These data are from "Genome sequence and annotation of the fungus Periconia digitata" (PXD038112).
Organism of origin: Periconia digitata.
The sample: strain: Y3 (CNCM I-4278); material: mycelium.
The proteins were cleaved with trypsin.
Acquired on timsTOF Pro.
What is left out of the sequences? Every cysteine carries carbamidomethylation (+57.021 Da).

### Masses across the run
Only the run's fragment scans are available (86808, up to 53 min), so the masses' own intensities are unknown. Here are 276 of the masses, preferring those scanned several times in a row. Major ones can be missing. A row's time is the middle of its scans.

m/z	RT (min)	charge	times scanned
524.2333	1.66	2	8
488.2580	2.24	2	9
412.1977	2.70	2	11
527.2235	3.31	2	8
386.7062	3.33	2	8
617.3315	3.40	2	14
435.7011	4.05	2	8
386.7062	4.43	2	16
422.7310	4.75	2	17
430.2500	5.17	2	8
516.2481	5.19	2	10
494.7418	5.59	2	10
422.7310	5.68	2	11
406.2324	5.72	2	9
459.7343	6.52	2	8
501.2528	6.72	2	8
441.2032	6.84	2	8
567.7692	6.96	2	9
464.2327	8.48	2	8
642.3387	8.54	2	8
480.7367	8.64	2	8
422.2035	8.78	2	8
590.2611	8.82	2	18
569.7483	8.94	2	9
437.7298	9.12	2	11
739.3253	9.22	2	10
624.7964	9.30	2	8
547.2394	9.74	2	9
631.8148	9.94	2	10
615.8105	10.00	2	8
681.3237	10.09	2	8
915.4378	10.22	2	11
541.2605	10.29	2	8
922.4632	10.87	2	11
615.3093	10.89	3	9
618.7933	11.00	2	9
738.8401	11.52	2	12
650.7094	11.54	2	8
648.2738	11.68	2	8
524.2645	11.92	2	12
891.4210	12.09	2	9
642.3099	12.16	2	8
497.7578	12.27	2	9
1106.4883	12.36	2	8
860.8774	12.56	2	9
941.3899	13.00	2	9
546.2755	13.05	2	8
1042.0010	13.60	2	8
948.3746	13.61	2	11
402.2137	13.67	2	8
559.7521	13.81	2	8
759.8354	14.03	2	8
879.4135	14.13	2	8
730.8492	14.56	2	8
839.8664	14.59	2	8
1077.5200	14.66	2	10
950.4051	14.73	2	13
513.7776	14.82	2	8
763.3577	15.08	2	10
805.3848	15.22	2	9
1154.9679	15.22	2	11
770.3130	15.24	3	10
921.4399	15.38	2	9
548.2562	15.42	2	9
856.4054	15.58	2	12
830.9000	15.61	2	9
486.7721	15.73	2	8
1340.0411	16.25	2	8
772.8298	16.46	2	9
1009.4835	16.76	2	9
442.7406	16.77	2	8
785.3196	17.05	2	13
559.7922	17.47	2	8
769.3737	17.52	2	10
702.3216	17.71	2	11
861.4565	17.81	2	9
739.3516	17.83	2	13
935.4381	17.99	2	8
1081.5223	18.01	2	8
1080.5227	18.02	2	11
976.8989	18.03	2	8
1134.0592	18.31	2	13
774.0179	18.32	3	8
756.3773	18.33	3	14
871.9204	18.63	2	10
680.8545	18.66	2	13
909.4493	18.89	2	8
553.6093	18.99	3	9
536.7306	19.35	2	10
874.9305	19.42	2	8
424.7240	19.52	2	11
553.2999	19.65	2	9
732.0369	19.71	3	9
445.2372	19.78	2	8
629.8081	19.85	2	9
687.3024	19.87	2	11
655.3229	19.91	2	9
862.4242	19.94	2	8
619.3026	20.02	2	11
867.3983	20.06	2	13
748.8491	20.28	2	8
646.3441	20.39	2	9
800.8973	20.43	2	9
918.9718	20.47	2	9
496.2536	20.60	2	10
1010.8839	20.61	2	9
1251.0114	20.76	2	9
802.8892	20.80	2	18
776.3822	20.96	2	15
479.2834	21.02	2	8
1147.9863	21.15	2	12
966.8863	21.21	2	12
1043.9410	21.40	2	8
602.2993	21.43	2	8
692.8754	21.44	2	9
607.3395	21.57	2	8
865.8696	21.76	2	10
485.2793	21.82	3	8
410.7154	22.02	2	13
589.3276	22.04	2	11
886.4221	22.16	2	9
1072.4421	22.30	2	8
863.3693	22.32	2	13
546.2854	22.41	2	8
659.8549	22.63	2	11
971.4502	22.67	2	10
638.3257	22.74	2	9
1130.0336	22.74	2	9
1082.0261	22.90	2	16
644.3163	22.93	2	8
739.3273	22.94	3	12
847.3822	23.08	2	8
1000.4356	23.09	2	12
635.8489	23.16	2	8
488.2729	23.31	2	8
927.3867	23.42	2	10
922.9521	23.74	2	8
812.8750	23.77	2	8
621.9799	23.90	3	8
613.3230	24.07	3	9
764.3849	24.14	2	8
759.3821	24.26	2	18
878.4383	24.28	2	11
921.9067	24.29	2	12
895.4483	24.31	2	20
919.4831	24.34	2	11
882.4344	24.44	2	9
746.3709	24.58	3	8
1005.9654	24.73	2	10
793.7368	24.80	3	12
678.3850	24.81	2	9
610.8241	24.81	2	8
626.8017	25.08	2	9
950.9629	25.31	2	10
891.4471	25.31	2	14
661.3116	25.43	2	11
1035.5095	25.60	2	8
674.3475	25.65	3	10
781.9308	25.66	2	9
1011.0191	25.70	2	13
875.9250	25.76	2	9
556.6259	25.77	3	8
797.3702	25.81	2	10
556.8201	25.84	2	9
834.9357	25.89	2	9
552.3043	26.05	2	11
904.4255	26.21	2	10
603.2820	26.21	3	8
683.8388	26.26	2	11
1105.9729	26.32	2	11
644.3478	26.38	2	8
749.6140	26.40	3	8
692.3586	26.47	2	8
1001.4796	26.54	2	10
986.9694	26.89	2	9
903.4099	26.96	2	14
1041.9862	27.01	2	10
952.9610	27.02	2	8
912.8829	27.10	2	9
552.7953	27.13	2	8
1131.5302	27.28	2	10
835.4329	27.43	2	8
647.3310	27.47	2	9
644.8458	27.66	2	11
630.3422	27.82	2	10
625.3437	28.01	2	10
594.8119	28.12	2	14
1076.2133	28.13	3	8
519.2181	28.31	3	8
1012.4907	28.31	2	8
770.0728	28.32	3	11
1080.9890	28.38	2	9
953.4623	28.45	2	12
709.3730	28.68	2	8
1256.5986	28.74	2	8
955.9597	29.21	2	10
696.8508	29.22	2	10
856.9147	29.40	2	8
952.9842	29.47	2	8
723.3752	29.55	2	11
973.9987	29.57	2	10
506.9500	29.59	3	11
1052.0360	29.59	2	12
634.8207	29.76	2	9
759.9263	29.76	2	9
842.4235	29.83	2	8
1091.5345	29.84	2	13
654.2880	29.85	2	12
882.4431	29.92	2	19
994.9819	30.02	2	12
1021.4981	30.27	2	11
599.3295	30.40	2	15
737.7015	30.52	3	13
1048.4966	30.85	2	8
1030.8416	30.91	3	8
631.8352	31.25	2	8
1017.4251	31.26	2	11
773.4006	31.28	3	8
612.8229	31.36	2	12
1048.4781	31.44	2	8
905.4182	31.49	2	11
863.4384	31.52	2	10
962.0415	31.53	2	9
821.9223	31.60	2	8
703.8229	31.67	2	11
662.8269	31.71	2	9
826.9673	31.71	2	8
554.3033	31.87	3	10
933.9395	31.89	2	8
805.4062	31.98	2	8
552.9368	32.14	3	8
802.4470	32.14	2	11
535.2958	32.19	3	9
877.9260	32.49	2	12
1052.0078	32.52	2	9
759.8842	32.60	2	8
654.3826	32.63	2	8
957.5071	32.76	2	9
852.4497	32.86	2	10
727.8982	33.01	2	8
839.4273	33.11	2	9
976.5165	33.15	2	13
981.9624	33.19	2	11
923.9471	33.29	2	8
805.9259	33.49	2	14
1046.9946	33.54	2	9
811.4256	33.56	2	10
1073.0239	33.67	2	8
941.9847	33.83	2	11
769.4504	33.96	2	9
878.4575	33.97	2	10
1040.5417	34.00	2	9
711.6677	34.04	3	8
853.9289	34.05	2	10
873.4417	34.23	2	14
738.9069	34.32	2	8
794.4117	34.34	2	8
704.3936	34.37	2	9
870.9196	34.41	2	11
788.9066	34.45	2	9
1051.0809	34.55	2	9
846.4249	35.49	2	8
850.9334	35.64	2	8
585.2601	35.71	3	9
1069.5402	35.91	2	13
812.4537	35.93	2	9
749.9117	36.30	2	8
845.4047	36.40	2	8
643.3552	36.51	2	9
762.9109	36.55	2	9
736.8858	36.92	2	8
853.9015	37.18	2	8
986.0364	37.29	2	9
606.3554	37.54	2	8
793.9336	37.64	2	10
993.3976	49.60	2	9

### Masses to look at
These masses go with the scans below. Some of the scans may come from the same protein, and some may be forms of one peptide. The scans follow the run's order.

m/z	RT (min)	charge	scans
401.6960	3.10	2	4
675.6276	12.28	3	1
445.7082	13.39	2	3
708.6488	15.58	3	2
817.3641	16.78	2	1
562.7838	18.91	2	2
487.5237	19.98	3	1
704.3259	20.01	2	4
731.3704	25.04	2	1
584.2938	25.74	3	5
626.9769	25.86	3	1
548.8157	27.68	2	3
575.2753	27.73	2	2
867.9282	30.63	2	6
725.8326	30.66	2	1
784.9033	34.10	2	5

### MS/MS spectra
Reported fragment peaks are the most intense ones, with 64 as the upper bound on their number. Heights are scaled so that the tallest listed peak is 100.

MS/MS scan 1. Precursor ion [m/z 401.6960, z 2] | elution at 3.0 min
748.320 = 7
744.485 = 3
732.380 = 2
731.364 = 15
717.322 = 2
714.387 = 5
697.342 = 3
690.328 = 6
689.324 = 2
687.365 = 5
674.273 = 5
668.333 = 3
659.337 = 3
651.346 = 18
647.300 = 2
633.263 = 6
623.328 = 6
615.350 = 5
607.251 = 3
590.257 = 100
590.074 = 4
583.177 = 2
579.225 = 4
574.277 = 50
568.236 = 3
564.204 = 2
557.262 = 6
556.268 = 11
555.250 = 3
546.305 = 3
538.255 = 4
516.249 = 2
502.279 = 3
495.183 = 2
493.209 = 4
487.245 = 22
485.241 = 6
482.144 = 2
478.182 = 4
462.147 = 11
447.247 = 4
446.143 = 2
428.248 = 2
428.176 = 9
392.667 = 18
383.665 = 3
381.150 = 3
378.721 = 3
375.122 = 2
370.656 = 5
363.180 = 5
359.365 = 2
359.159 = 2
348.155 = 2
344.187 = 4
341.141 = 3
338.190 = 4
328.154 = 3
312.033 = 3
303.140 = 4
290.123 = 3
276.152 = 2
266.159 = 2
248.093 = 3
Assigned peaks: {"y2 +EK": 276.152, "y4 +PN": 487.245, "y5 +S": 574.277, "y6 +L": 687.365, "y6^2+": 344.187, "y5-H2O": 556.268, "PNE internal": 341.141, "SPNE internal": 428.176}
Best match: DLSPNEK (60%); else none of these (40%)
From: Cytochrome c oxidase polypeptide V (PDIGIT_LOCUS4177, A0A9W4U897), if the peptide is right

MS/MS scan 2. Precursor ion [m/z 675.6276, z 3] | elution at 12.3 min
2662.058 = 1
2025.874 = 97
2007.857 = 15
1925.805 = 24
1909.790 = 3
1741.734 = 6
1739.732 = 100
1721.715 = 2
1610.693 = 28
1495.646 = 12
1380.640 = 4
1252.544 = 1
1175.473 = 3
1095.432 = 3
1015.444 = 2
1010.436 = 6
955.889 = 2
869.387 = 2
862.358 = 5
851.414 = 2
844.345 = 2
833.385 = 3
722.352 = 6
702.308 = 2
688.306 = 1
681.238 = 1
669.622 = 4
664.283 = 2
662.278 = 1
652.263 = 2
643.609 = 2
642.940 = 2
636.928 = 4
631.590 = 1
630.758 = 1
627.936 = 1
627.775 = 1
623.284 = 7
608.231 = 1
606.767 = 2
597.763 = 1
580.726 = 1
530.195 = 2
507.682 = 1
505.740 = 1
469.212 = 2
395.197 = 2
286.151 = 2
Assigned peaks: {"y3 +GYR": 395.197, "y5 +NN": 623.284, "y6 +V": 722.352, "y8 +CQ": 1010.436, "y10 +NQ": 1252.544, "y11 +K": 1380.640, "y12 +D": 1495.646, "y13 +D": 1610.693, "y14 +E": 1739.732, "y15 +W": 1925.805, "b2 +VW": 286.151, "b8": 1015.444, "b9 +C": 1175.473, "b10^2+ +Q": 652.263, "b14^2+": 844.345, "y7-NH3": 833.385, "y14-H2O": 1721.715, "b7-H2O": 869.387, "precursor-H2O^3+": 669.622}
Best match: VWEDDKNQCQVNNGYR (99%)
From: Glutamate dehydrogenase (PDIGIT_LOCUS11818, A0A9W4UM32)

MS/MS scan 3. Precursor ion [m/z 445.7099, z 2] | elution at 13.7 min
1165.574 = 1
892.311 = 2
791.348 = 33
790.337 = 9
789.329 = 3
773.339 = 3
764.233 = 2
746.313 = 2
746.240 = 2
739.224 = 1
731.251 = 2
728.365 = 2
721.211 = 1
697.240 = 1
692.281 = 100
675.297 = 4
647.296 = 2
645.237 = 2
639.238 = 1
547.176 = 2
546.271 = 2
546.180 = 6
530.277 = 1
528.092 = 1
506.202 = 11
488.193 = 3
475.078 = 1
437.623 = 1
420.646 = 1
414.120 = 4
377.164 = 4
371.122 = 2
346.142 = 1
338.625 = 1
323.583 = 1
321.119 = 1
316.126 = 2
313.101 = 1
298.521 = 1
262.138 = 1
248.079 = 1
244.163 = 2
Assigned peaks: {"y2 +DK": 262.138, "y3 +D": 377.164, "y4 +E": 506.202, "y5 +W": 692.281, "y6 +V": 791.348, "y4-H2O": 488.193, "y6-H2O": 773.339, "WE internal": 316.126, "WEDD internal": 546.180}
Best match: VVWEDDK (99%)
From: Glutamate dehydrogenase (PDIGIT_LOCUS11818, A0A9W4UM32)

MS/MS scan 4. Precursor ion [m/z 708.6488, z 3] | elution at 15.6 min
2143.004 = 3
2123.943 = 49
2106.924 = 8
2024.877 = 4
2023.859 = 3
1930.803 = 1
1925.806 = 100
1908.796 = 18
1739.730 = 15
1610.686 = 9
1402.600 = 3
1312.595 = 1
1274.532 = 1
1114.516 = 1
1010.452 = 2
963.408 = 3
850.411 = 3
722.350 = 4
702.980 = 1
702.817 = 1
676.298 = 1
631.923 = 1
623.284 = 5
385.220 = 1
Compared with scan 2, the neutral mass is about 99.06 Da heavier. The peaks in common include scan 2's y5, y6, y8, y13, y14 and y15. Moved by the same mass: scan 2's b2 to 385.220 (b3 here), b8 to 1114.516 (b9 here), b9 to 1274.532 (b10 here).
Assigned peaks: {"y5": 623.284, "y6 +V": 722.350, "y7 +Q": 850.411, "y8 +C": 1010.452, "y13": 1610.686, "y14 +E": 1739.730, "y15 +W": 1925.806, "y15^2+": 963.408, "y16 +V": 2024.877, "b3 +VVW": 385.220, "b9": 1114.516, "b10 +C": 1274.532, "b11 +Q": 1402.600, "y15-NH3": 1908.796, "precursor-NH3^3+": 702.980, "precursor": 2123.943}
Best match: VVWEDDKNQCQVNNGYR (99%)
From: Glutamate dehydrogenase (PDIGIT_LOCUS11818, A0A9W4UM32)

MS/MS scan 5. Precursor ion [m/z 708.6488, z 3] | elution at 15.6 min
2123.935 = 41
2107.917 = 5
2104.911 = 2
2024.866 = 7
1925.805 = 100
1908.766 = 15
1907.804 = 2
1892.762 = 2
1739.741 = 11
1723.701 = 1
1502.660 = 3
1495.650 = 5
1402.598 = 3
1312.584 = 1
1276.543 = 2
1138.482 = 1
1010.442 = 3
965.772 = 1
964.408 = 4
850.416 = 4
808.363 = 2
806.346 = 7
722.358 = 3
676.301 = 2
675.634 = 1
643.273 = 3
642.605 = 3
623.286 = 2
The same precursor as scan 4 and at about the same time. The peaks in common include that scan's b11, y5, y6, y7, y8, y14, y15 and y16.
Assigned peaks: {"y5": 623.286, "y6 +V": 722.358, "y7 +Q": 850.416, "y8 +C": 1010.442, "y9 +Q": 1138.482, "y12 +DKN": 1495.650, "y14 +ED": 1739.741, "y15 +W": 1925.805, "y15^3+": 642.605, "y16 +V": 2024.866, "y16^3+": 675.634, "b11": 1402.598, "b13^2+ +VN": 808.363, "y15-H2O": 1907.804, "y15-NH3": 1908.766, "precursor": 2123.935}
Best match: VVWEDDKNQCQVNNGYR (99%)
From: Glutamate dehydrogenase (PDIGIT_LOCUS11818, A0A9W4UM32)

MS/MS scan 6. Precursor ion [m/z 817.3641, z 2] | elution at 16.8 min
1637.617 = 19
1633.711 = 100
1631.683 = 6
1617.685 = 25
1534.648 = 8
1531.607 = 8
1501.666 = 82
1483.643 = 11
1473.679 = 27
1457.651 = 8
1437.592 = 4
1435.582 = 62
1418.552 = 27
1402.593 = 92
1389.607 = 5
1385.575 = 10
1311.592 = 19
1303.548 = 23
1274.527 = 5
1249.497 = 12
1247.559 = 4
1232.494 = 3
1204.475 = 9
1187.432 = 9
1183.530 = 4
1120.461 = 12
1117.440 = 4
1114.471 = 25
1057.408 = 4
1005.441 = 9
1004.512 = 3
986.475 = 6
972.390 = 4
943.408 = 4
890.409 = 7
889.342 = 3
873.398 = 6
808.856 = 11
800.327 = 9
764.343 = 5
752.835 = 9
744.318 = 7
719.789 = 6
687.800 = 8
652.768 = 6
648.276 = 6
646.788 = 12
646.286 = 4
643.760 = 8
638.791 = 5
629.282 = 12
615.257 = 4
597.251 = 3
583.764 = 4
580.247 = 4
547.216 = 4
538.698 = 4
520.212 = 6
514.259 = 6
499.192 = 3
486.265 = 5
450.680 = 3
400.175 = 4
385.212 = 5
Relative to scan 4, the neutral mass is about 490.21 Da lighter. Recurring here: scan 4's b10 and b11. Moved by the same mass: scan 4's y13 to 1120.461 (y9 here), y14 to 1249.497 (y10 here), y15 to 1435.582 (y11 here), y16 to 1534.648 (y12 here).
Assigned peaks: {"y4": 520.212, "y5 +Q": 648.276, "y7 +KN": 890.409, "y8 +D": 1005.441, "y9 +D": 1120.461, "y10 +E": 1249.497, "y11 +W": 1435.582, "y12 +V": 1534.648, "b4": 514.259, "b5 +D": 629.282, "b6 +D": 744.318, "b8 +KN": 986.475, "b10 +QC": 1274.527, "b11 +Q": 1402.593, "b12 +V": 1501.666, "y7-NH3": 873.398, "y10-NH3": 1232.494, "y11-NH3": 1418.552, "b11-NH3": 1385.575, "b12-H2O": 1483.643, "a4": 486.265, "precursor-NH3^2+": 808.856, "precursor": 1633.711}
Best match: VVWEDDKNQCQVN (99%)
From: Glutamate dehydrogenase (PDIGIT_LOCUS11818, A0A9W4UM32)

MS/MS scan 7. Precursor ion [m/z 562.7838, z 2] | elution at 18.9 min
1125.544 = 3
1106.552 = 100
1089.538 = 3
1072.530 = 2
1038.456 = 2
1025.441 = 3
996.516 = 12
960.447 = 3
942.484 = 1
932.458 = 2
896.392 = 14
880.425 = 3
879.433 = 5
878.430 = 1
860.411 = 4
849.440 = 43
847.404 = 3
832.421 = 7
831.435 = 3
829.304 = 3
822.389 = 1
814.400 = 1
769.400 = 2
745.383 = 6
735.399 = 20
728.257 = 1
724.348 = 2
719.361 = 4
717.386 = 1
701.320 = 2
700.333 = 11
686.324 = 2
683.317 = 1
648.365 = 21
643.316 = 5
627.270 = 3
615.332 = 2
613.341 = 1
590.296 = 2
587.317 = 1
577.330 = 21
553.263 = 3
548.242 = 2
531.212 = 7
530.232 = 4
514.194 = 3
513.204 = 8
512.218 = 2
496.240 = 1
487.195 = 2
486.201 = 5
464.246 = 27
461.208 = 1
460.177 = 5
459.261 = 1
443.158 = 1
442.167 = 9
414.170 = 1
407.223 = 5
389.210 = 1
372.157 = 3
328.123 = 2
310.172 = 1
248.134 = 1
Assigned peaks: {"y2 +YK": 310.172, "y3 +P": 407.223, "y4 +G": 464.246, "y5 +L": 577.330, "y6 +A": 648.365, "y7 +S": 735.399, "y8 +N": 849.440, "y9 +F": 996.516, "b5": 548.242, "y7-H2O": 717.386, "y8-H2O": 831.435, "y8-NH3": 832.421, "b4-NH3": 460.177, "b5-H2O": 530.232, "b5-NH3": 531.212, "b6-H2O": 643.316, "b7-H2O": 700.333, "b7-NH3": 701.320, "b9-H2O": 960.447, "a2": 248.134}
Best match: QFNSALGPYK (99%)
From: Glutamate dehydrogenase (PDIGIT_LOCUS11818, A0A9W4UM32)

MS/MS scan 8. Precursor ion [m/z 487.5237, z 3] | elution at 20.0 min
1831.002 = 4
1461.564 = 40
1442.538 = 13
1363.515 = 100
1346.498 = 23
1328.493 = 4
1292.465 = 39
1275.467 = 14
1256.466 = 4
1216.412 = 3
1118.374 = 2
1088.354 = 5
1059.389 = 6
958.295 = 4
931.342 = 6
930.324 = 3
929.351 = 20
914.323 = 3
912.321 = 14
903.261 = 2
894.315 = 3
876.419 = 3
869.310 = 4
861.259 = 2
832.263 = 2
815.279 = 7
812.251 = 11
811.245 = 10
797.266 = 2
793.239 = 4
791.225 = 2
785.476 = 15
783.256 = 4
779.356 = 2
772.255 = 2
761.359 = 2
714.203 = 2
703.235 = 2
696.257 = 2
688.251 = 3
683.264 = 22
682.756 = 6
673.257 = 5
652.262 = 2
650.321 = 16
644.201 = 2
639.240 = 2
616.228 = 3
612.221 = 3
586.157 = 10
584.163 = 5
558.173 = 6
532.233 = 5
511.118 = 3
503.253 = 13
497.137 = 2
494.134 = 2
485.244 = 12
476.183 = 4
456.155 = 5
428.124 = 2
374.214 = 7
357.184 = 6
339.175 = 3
Assigned peaks: {"y3 +QAR": 374.214, "y4 +E": 503.253, "y5 +F": 650.321, "y6 +E": 779.356, "y7 +P": 876.419, "y10 +AYE(fe)": 1292.465, "y11 +A": 1363.515, "b7": 811.245, "y3-NH3": 357.184, "y4-H2O": 485.244, "y6-H2O": 761.359, "y10-NH3": 1275.467, "y11-NH3": 1346.498, "y11-H2O^2+": 673.257, "b7-H2O": 793.239}
Best match: PAAYEPEFEQAR, carrying an iron(III) ion in place of three protons (+52.911 Da) at an undetermined site (90%)
From: Glutamate dehydrogenase (PDIGIT_LOCUS11818, A0A9W4UM32)

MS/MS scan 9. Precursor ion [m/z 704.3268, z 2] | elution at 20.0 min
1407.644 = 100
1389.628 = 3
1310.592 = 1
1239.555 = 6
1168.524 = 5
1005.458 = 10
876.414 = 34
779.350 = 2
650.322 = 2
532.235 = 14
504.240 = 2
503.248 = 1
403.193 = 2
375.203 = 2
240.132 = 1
Relative to scan 8, this peptide measures about 52.91 Da lighter. The peaks in common include scan 8's y4, y5 and y7. Moved by the same mass: scan 8's y10 to 1239.555, y11 to 1310.592.
Assigned peaks: {"y4": 503.248, "y5 +F": 650.322, "y7 +PE": 876.414, "y8 +E": 1005.458, "y9 +Y": 1168.524, "y10 +A": 1239.555, "y11 +A": 1310.592, "b3 +PAA": 240.132, "b4 +Y": 403.193, "b5 +E": 532.235, "a4": 375.203, "a5": 504.240, "precursor": 1407.644}
Best match: PAAYEPEFEQAR (99%)
From: Glutamate dehydrogenase (PDIGIT_LOCUS11818, A0A9W4UM32)

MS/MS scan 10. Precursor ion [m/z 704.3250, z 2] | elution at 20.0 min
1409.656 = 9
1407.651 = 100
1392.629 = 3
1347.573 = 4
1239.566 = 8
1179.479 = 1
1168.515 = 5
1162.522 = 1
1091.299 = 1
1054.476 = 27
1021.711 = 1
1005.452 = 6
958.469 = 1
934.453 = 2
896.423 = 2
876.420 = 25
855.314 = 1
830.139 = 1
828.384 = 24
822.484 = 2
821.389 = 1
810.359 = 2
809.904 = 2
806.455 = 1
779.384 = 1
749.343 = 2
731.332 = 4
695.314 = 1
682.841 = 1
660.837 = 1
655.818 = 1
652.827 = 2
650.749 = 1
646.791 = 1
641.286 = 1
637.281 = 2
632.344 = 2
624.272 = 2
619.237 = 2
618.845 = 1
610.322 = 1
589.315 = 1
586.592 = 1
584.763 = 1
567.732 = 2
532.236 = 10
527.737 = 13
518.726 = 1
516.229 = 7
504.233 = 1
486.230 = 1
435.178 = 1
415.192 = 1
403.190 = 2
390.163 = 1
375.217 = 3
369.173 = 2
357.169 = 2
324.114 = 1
Same precursor as scan 9 and at about the same time. Shared peaks include that scan's b4, b5, y7, y8, y9 and y10.
Assigned peaks: {"y7": 876.420, "y8 +E": 1005.452, "y9 +Y": 1168.515, "y9^2+": 584.763, "y10 +A": 1239.566, "b4": 403.190, "b5 +E": 532.236, "b10": 1162.522, "y4-NH3": 486.230, "y11-H2O^2+": 646.791, "precursor-H2O^2+": 695.314, "precursor": 1407.651}
Best match: PAAYEPEFEQAR (90%)
From: Glutamate dehydrogenase (PDIGIT_LOCUS11818, A0A9W4UM32)

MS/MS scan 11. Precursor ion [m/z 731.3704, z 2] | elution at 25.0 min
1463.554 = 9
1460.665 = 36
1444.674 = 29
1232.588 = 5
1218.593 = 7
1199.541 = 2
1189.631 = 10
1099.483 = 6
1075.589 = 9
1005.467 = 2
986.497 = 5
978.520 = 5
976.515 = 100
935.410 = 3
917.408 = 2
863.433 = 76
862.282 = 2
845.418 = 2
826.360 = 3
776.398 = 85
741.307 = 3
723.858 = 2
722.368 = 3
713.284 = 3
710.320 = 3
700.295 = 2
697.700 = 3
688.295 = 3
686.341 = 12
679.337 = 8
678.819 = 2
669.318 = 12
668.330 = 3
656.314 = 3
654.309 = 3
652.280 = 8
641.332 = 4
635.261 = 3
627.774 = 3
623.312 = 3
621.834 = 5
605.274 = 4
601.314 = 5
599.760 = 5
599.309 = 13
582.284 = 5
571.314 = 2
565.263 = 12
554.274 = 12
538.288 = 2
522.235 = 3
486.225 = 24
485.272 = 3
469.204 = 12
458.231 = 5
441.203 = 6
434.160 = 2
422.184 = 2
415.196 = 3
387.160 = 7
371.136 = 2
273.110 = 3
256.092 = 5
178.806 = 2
Assigned peaks: {"y7": 776.398, "y8 +S": 863.433, "y9 +L": 976.515, "y10 +V": 1075.589, "y10^2+": 538.288, "y11 +N": 1189.631, "b4": 387.160, "b5 +V": 486.225, "b6 +L": 599.309, "b7 +S": 686.341, "y8-H2O": 845.418, "y12-H2O^2+": 621.834, "y13-NH3^2+": 679.337, "b3-NH3": 256.092, "b5-NH3": 469.204, "b6-NH3": 582.284, "b7-H2O": 668.330, "b7-NH3": 669.318, "a5": 458.231, "a6": 571.314, "precursor-H2O^2+": 722.368}
Best match: SNANVLSPASFQAR (90%)
From: ER membrane protein complex subunit 3 (PDIGIT_LOCUS5130, A0A9W4UBW9)

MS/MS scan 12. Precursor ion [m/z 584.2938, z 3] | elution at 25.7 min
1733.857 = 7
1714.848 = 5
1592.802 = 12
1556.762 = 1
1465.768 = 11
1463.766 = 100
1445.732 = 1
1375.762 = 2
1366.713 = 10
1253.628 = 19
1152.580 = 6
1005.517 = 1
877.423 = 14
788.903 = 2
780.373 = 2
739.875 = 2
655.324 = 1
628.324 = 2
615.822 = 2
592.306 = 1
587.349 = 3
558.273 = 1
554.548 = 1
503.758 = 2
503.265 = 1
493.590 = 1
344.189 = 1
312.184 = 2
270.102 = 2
Assigned peaks: {"y5": 592.306, "y7 +GM": 780.373, "y8 +P": 877.423, "y9 +K": 1005.517, "y9^2+": 503.265, "y10 +F": 1152.580, "y11 +T": 1253.628, "y12 +I": 1366.713, "y13 +P": 1463.766, "y14 +E": 1592.802, "y3-H2O": 344.189, "b3-H2O": 270.102, "PITFK internal": 587.349}
Best match: GTEPITFKPGMMVQSK (99%)
From: Cytochrome c oxidase polypeptide V (PDIGIT_LOCUS4177, A0A9W4U897)

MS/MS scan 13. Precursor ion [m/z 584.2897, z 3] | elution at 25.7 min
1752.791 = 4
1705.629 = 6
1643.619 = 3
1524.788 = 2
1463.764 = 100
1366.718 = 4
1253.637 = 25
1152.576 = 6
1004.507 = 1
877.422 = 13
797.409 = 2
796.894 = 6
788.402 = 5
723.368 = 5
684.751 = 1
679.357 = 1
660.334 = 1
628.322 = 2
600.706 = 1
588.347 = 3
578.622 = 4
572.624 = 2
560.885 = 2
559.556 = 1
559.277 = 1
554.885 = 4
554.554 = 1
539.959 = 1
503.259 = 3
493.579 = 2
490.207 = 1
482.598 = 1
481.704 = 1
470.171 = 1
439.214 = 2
Same precursor as scan 12 and at about the same time. The peaks in common include scan 12's y8, y9^2+, y10, y11, y12 and y13.
Assigned peaks: {"y8": 877.422, "y8^2+": 439.214, "y9^2+ +K": 503.259, "y10 +F": 1152.576, "y11 +T": 1253.637, "y12 +I": 1366.718, "y13 +P": 1463.764, "y14^2+ +E": 796.894, "y13-H2O^2+": 723.368, "y14-NH3^2+": 788.402, "precursor-NH3^3+": 578.622}
Best match: GTEPITFKPGMMVQSK (90%)
From: Cytochrome c oxidase polypeptide V (PDIGIT_LOCUS4177, A0A9W4U897)

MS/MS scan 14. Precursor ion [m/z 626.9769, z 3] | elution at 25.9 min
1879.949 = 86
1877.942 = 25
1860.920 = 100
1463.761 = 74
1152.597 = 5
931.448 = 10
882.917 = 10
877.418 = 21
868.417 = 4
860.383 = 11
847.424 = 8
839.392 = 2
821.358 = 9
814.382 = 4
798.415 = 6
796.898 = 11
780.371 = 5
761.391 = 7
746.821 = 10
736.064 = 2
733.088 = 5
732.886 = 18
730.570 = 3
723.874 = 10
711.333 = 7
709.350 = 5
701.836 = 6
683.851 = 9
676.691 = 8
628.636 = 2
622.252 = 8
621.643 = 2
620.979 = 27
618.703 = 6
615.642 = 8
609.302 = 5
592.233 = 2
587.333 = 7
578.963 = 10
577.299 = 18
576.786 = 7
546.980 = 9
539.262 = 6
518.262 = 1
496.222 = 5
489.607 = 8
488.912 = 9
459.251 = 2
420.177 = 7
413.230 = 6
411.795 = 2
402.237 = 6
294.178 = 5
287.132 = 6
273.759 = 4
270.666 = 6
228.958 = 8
Against scan 12, this peptide measures about 128.05 Da heavier. The peaks in common include scan 12's y7, y8, y10 and y13.
Assigned peaks: {"y7": 780.371, "y8 +P": 877.418, "y10 +FK": 1152.597, "y10^2+": 576.786, "y12^2+ +IT": 683.851, "y13 +P": 1463.761, "y14^2+ +E": 796.898, "y15^2+ +T": 847.424, "b3 +QGT": 287.132, "y8-NH3": 860.383, "y13-NH3^2+": 723.874, "b7-H2O": 709.350, "b15-H2O^2+": 814.382, "precursor-H2O^3+": 620.979}
Best match: QGTEPITFKPGMMVQSK (85%); else none of these (15%)
From: Cytochrome c oxidase polypeptide V (PDIGIT_LOCUS4177, A0A9W4U897)

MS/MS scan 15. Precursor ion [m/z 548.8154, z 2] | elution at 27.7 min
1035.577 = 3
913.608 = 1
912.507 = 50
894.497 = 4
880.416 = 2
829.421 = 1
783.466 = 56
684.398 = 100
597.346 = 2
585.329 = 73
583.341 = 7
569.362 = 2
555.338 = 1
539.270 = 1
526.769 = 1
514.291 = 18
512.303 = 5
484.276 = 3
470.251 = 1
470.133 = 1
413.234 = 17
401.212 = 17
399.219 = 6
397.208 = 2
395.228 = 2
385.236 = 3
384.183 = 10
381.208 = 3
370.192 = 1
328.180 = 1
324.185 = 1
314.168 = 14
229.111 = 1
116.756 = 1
Assigned peaks: {"y3 +PER": 401.212, "y4 +I": 514.291, "y5 +A": 585.329, "y6 +V": 684.398, "y7 +V": 783.466, "y8 +E": 912.507, "b3 +ALE": 314.168, "b4 +V": 413.234, "b5 +V": 512.303, "b6 +A": 583.341, "y3-NH3": 384.183, "y8-H2O": 894.497, "b4-H2O": 395.228, "EVVA internal": 399.219}
Best match: ALEVVAIPER (99%)
From: Glutamate dehydrogenase (PDIGIT_LOCUS11818, A0A9W4UM32)

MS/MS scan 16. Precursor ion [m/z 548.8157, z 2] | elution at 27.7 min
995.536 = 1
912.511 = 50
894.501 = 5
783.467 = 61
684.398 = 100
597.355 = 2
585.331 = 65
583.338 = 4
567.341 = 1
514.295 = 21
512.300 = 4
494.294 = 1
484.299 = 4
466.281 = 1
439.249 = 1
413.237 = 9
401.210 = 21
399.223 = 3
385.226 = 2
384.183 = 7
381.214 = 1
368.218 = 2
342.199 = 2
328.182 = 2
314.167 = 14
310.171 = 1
Same precursor as scan 15 and at about the same time. Shared peaks include scan 15's b5, b6, y3, y4, y5, y6, y7 and y8.
Assigned peaks: {"y3 +PER": 401.210, "y4 +I": 514.295, "y5 +A": 585.331, "y6 +V": 684.398, "y7 +V": 783.467, "y8 +E": 912.511, "b3 +ALE": 314.167, "b4 +V": 413.237, "b5 +V": 512.300, "b6 +A": 583.338, "y3-NH3": 384.183, "y8-H2O": 894.501, "b5-H2O": 494.294, "EVV-H2O internal": 310.171, "EVV internal": 328.182, "LEV internal": 342.199, "EVVA internal": 399.223}
Best match: ALEVVAIPER (99%)
From: Glutamate dehydrogenase (PDIGIT_LOCUS11818, A0A9W4UM32)

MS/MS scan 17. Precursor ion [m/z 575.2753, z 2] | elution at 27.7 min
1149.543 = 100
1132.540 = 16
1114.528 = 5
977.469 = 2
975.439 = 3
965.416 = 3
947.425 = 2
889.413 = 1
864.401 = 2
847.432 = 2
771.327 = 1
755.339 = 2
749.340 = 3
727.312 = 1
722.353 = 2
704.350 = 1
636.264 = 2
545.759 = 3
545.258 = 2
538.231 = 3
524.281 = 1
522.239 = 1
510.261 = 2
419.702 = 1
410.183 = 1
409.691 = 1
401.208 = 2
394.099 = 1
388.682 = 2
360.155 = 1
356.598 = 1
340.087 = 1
Assigned peaks: {"y3 +PER": 401.208, "y8": 965.416, "b6": 636.264, "b7 +I": 749.340, "b9 +PE": 975.439, "y8-H2O": 947.425, "precursor": 1149.543}
Best match: ALEVVAIPER with an iron(III) ion in place of three protons (+52.911 Da) (unlocalised) (30%); else none of these (70%)
From: Glutamate dehydrogenase (PDIGIT_LOCUS11818, A0A9W4UM32), if the peptide is right

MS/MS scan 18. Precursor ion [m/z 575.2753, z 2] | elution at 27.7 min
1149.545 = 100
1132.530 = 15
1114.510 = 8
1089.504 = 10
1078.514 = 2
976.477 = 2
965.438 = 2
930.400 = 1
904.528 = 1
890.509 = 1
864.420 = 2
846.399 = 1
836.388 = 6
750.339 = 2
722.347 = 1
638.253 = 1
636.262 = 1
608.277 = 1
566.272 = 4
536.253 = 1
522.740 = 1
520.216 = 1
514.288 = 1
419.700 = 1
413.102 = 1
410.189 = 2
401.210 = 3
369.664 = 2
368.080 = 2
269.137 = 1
Assigned peaks: -
Best match: none found

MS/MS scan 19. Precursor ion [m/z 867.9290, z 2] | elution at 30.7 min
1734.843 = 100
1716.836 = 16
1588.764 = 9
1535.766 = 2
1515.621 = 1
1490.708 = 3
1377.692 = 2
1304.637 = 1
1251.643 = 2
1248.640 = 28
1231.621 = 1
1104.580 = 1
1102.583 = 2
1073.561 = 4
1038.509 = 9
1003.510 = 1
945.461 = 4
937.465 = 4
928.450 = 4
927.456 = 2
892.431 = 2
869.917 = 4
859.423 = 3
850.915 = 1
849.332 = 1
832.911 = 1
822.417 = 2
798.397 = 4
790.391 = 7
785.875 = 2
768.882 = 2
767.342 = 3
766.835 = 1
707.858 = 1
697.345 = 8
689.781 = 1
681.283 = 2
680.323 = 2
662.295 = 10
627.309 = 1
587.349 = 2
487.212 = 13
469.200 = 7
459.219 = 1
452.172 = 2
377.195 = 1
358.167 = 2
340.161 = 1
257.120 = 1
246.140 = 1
Assigned peaks: {"y2 +VQ": 246.140, "y6": 662.295, "y7 +K": 790.391, "y8 +F": 937.465, "y9 +T": 1038.509, "y11 +PI": 1248.640, "y12 +E": 1377.692, "y14 +GT": 1535.766, "b3 +AQG": 257.120, "b4 +T": 358.167, "b5 +E": 487.212, "b7 +PI": 697.345, "b8 +T": 798.397, "b9 +F": 945.461, "b10 +K": 1073.561, "b15": 1588.764, "y11-NH3": 1231.621, "b4-H2O": 340.161, "b5-H2O": 469.200, "b7-NH3": 680.323, "b9-H2O": 927.456, "b9-NH3": 928.450, "b15-H2O^2+": 785.875, "a5": 459.219, "precursor-NH3^2+": 859.423, "precursor": 1734.843, "PITFK internal": 587.349}
Best match: AQGTEPITFKPGMMVQ (99%)
From: Cytochrome c oxidase polypeptide V (PDIGIT_LOCUS4177, A0A9W4U897)

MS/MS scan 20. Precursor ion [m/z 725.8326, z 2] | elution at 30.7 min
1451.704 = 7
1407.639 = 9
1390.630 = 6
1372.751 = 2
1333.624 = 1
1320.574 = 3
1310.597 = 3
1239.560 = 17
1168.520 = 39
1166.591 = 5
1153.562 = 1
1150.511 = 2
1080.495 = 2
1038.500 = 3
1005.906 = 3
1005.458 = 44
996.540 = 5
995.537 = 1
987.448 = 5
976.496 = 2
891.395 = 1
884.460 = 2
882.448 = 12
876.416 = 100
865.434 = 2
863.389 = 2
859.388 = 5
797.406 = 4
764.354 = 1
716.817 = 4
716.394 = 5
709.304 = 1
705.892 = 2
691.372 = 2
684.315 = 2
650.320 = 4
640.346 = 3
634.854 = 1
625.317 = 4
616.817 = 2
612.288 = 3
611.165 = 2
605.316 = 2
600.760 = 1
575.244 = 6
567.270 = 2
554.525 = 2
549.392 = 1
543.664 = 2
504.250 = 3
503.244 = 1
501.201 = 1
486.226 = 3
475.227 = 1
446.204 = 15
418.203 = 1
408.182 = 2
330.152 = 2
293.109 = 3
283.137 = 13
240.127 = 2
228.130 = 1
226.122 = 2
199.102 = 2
Against scan 9, this peptide measures about 43.01 Da heavier. Recurring here: scan 9's y5, y7, y8, y9, y10 and y11. Shifted by that mass: that scan's b3 to 283.137, b4 to 446.204, b5 to 575.244.
Assigned peaks: {"y5": 650.320, "y7 +PE": 876.416, "y8 +E": 1005.458, "y9 +Y": 1168.520, "y10 +A": 1239.560, "y11 +A": 1310.597, "b3 +(carb)-PAA": 283.137, "b4 +Y": 446.204, "b5 +E": 575.244, "y4-NH3": 486.226, "y7-NH3": 859.388, "y8-H2O": 987.448, "y9-H2O": 1150.511}
Best match: (carb)-PAAYEPEFEQAR (90%)
From: Glutamate dehydrogenase (PDIGIT_LOCUS11818, A0A9W4UM32)

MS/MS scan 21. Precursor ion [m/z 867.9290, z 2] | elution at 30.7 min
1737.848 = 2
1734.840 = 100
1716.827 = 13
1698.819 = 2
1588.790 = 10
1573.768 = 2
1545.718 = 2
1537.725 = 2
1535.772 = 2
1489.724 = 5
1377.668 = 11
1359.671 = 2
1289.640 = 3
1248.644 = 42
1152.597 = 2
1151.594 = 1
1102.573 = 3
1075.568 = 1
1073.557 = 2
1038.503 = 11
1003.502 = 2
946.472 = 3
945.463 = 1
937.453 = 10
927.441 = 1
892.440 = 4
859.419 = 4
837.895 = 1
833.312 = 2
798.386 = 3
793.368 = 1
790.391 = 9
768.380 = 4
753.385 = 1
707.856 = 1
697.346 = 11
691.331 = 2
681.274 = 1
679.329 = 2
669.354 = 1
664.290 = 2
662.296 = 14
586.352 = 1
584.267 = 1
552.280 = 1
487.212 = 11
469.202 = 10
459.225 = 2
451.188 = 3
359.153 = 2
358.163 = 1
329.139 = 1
The same precursor as scan 19 and at about the same time. Shared peaks include scan 19's b15, y6, y7, y8, y9, y11, y12 and y14.
Assigned peaks: {"y6": 662.296, "y7 +K": 790.391, "y8 +F": 937.453, "y9 +T": 1038.503, "y10 +I": 1151.594, "y11 +P": 1248.644, "y12 +E": 1377.668, "y14 +GT": 1535.772, "y14^2+": 768.380, "b5": 487.212, "b6 +P": 584.267, "b7 +I": 697.346, "b8 +T": 798.386, "b9 +F": 945.463, "b10 +K": 1073.557, "b14": 1489.724, "b15 +V": 1588.790, "y12-H2O": 1359.671, "b5-H2O": 469.202, "b7-H2O": 679.329, "b9-H2O": 927.441, "b11-H2O": 1152.597, "a7": 669.354, "precursor-NH3^2+": 859.419, "precursor": 1734.840}
Best match: AQGTEPITFKPGMMVQ (99%)
From: Cytochrome c oxidase polypeptide V (PDIGIT_LOCUS4177, A0A9W4U897)

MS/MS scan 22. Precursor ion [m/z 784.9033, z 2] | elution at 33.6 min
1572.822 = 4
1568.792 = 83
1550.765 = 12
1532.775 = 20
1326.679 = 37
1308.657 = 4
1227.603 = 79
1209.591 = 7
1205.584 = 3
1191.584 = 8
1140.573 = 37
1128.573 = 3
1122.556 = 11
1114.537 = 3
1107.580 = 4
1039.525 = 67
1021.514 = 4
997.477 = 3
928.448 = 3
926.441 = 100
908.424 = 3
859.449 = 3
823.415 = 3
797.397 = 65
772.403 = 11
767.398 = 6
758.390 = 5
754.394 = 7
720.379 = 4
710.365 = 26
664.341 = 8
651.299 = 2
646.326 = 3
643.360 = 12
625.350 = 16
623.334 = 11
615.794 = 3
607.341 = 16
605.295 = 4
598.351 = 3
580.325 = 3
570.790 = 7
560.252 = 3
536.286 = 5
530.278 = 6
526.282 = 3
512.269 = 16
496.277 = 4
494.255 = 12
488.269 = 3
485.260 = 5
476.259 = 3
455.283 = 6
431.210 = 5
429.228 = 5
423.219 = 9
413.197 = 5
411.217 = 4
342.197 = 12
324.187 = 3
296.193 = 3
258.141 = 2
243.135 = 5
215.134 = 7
Assigned peaks: {"y3 +FEK": 423.219, "y5 +SL": 623.334, "y6 +S": 710.365, "y7 +S": 797.397, "y8 +E": 926.441, "y9 +L": 1039.525, "y10 +T": 1140.573, "y10^2+": 570.790, "y11 +S": 1227.603, "y12 +V": 1326.679, "y13^2+ +L": 720.379, "b2 +EL": 243.135, "b3 +V": 342.197, "b4 +S": 429.228, "b5 +T": 530.278, "b6 +L": 643.360, "b7 +E": 772.403, "y2-H2O": 258.141, "y8-H2O": 908.424, "y9-H2O": 1021.514, "y10-H2O": 1122.556, "y11-H2O": 1209.591, "y11-H2O^2+": 605.295, "y12-H2O": 1308.657, "b3-H2O": 324.187, "b4-H2O": 411.217, "b5-H2O": 512.269, "b6-H2O": 625.350, "b7-H2O": 754.394, "b9-H2O": 928.448, "b11-H2O": 1128.573, "a2": 215.134, "precursor": 1568.792, "STLE internal": 431.210}
Best match: ELVSTLESSSLFEK (99%)
From: Glutamate dehydrogenase (PDIGIT_LOCUS11818, A0A9W4UM32)

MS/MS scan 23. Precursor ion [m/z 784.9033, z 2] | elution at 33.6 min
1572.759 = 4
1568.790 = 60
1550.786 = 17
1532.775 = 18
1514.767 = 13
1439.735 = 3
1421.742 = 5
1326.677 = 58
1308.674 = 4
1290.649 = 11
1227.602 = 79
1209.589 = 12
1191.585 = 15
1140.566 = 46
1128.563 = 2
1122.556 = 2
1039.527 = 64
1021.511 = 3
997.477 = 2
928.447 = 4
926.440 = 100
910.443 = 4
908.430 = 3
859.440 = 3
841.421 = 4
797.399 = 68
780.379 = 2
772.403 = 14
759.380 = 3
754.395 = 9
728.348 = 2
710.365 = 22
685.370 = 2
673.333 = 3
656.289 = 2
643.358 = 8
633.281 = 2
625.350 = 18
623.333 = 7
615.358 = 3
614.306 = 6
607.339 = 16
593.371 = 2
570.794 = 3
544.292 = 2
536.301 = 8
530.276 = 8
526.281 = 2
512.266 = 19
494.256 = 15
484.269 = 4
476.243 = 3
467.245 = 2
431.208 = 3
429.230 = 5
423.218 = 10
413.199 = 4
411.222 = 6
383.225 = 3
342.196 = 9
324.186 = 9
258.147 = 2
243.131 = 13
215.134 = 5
Same precursor as scan 22 and at about the same time. Shared peaks include that scan's y6, y7, y8, y9, y10, y10^2+, y11 and y12.
Assigned peaks: {"y3 +FEK": 423.218, "y4 +L": 536.301, "y5 +S": 623.333, "y6 +S": 710.365, "y7 +S": 797.399, "y8 +E": 926.440, "y9 +L": 1039.527, "y10 +T": 1140.566, "y10^2+": 570.794, "y11 +S": 1227.602, "y11^2+": 614.306, "y12 +V": 1326.677, "y13 +L": 1439.735, "b2 +EL": 243.131, "b3 +V": 342.196, "b4 +S": 429.230, "b5 +T": 530.276, "b6 +L": 643.358, "b7 +E": 772.403, "b8 +S": 859.440, "y2-H2O": 258.147, "y7-NH3": 780.379, "y8-H2O": 908.430, "y9-H2O": 1021.511, "y10-H2O": 1122.556, "y11-H2O": 1209.589, "y12-H2O": 1308.674, "y13-H2O": 1421.742, "b3-H2O": 324.186, "b4-H2O": 411.222, "b5-H2O": 512.266, "b6-H2O": 625.350, "b7-H2O": 754.395, "b8-H2O": 841.421, "b9-H2O": 928.447, "b11-H2O": 1128.563, "a2": 215.134, "precursor": 1568.790, "STLE internal": 431.208}
Best match: ELVSTLESSSLFEK (99%)
From: Glutamate dehydrogenase (PDIGIT_LOCUS11818, A0A9W4UM32)

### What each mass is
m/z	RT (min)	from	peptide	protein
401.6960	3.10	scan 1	DLSPNEK (uncertain)	Cytochrome c oxidase polypeptide V (A0A9W4U897), if the peptide is right
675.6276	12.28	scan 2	VWEDDKNQCQVNNGYR	Glutamate dehydrogenase (A0A9W4UM32)
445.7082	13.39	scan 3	VVWEDDK	Glutamate dehydrogenase (A0A9W4UM32)
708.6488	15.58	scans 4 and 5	VVWEDDKNQCQVNNGYR	Glutamate dehydrogenase (A0A9W4UM32)
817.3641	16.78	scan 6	VVWEDDKNQCQVN	Glutamate dehydrogenase (A0A9W4UM32)
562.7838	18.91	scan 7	QFNSALGPYK	Glutamate dehydrogenase (A0A9W4UM32)
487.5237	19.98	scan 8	PAAYEPEFEQAR with an iron(III) ion in place of three protons (+52.911 Da) (unlocalised)	Glutamate dehydrogenase (A0A9W4UM32)
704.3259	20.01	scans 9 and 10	PAAYEPEFEQAR	Glutamate dehydrogenase (A0A9W4UM32)
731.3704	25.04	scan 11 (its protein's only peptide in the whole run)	SNANVLSPASFQAR	ER membrane protein complex subunit 3 (A0A9W4UBW9) (rests on one peptide)
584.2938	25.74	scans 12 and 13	GTEPITFKPGMMVQSK	Cytochrome c oxidase polypeptide V (A0A9W4U897)
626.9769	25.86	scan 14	QGTEPITFKPGMMVQSK	Cytochrome c oxidase polypeptide V (A0A9W4U897)
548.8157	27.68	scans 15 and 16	ALEVVAIPER	Glutamate dehydrogenase (A0A9W4UM32)
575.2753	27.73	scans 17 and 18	ALEVVAIPER and an iron(III) ion in place of three protons (+52.911 Da), position not fixed by the fragments (only a guess)	Glutamate dehydrogenase (A0A9W4UM32), if the peptide is right
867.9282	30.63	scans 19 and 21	AQGTEPITFKPGMMVQ	Cytochrome c oxidase polypeptide V (A0A9W4U897)
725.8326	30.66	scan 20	(carb)-PAAYEPEFEQAR	Glutamate dehydrogenase (A0A9W4UM32)
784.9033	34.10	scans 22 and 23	ELVSTLESSSLFEK	Glutamate dehydrogenase (A0A9W4UM32)

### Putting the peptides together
- Scans 2, 3, 4, 5, 6, 7, 8, 9, 10, 15, 16, 20, 22 and 23: 8 peptides of Glutamate dehydrogenase (PDIGIT_LOCUS11818, A0A9W4UM32). These scans cover residues 2-13, 15-28, 35-44, 50-66 and 68-77 of its 451 residues. Scan 17 may belong here too.
- Scans 12, 13, 14, 19 and 21: 3 peptides of Cytochrome c oxidase polypeptide V (PDIGIT_LOCUS4177, A0A9W4U897). These scans cover residues 161-178 of its 192 residues. Scan 1 may belong here too.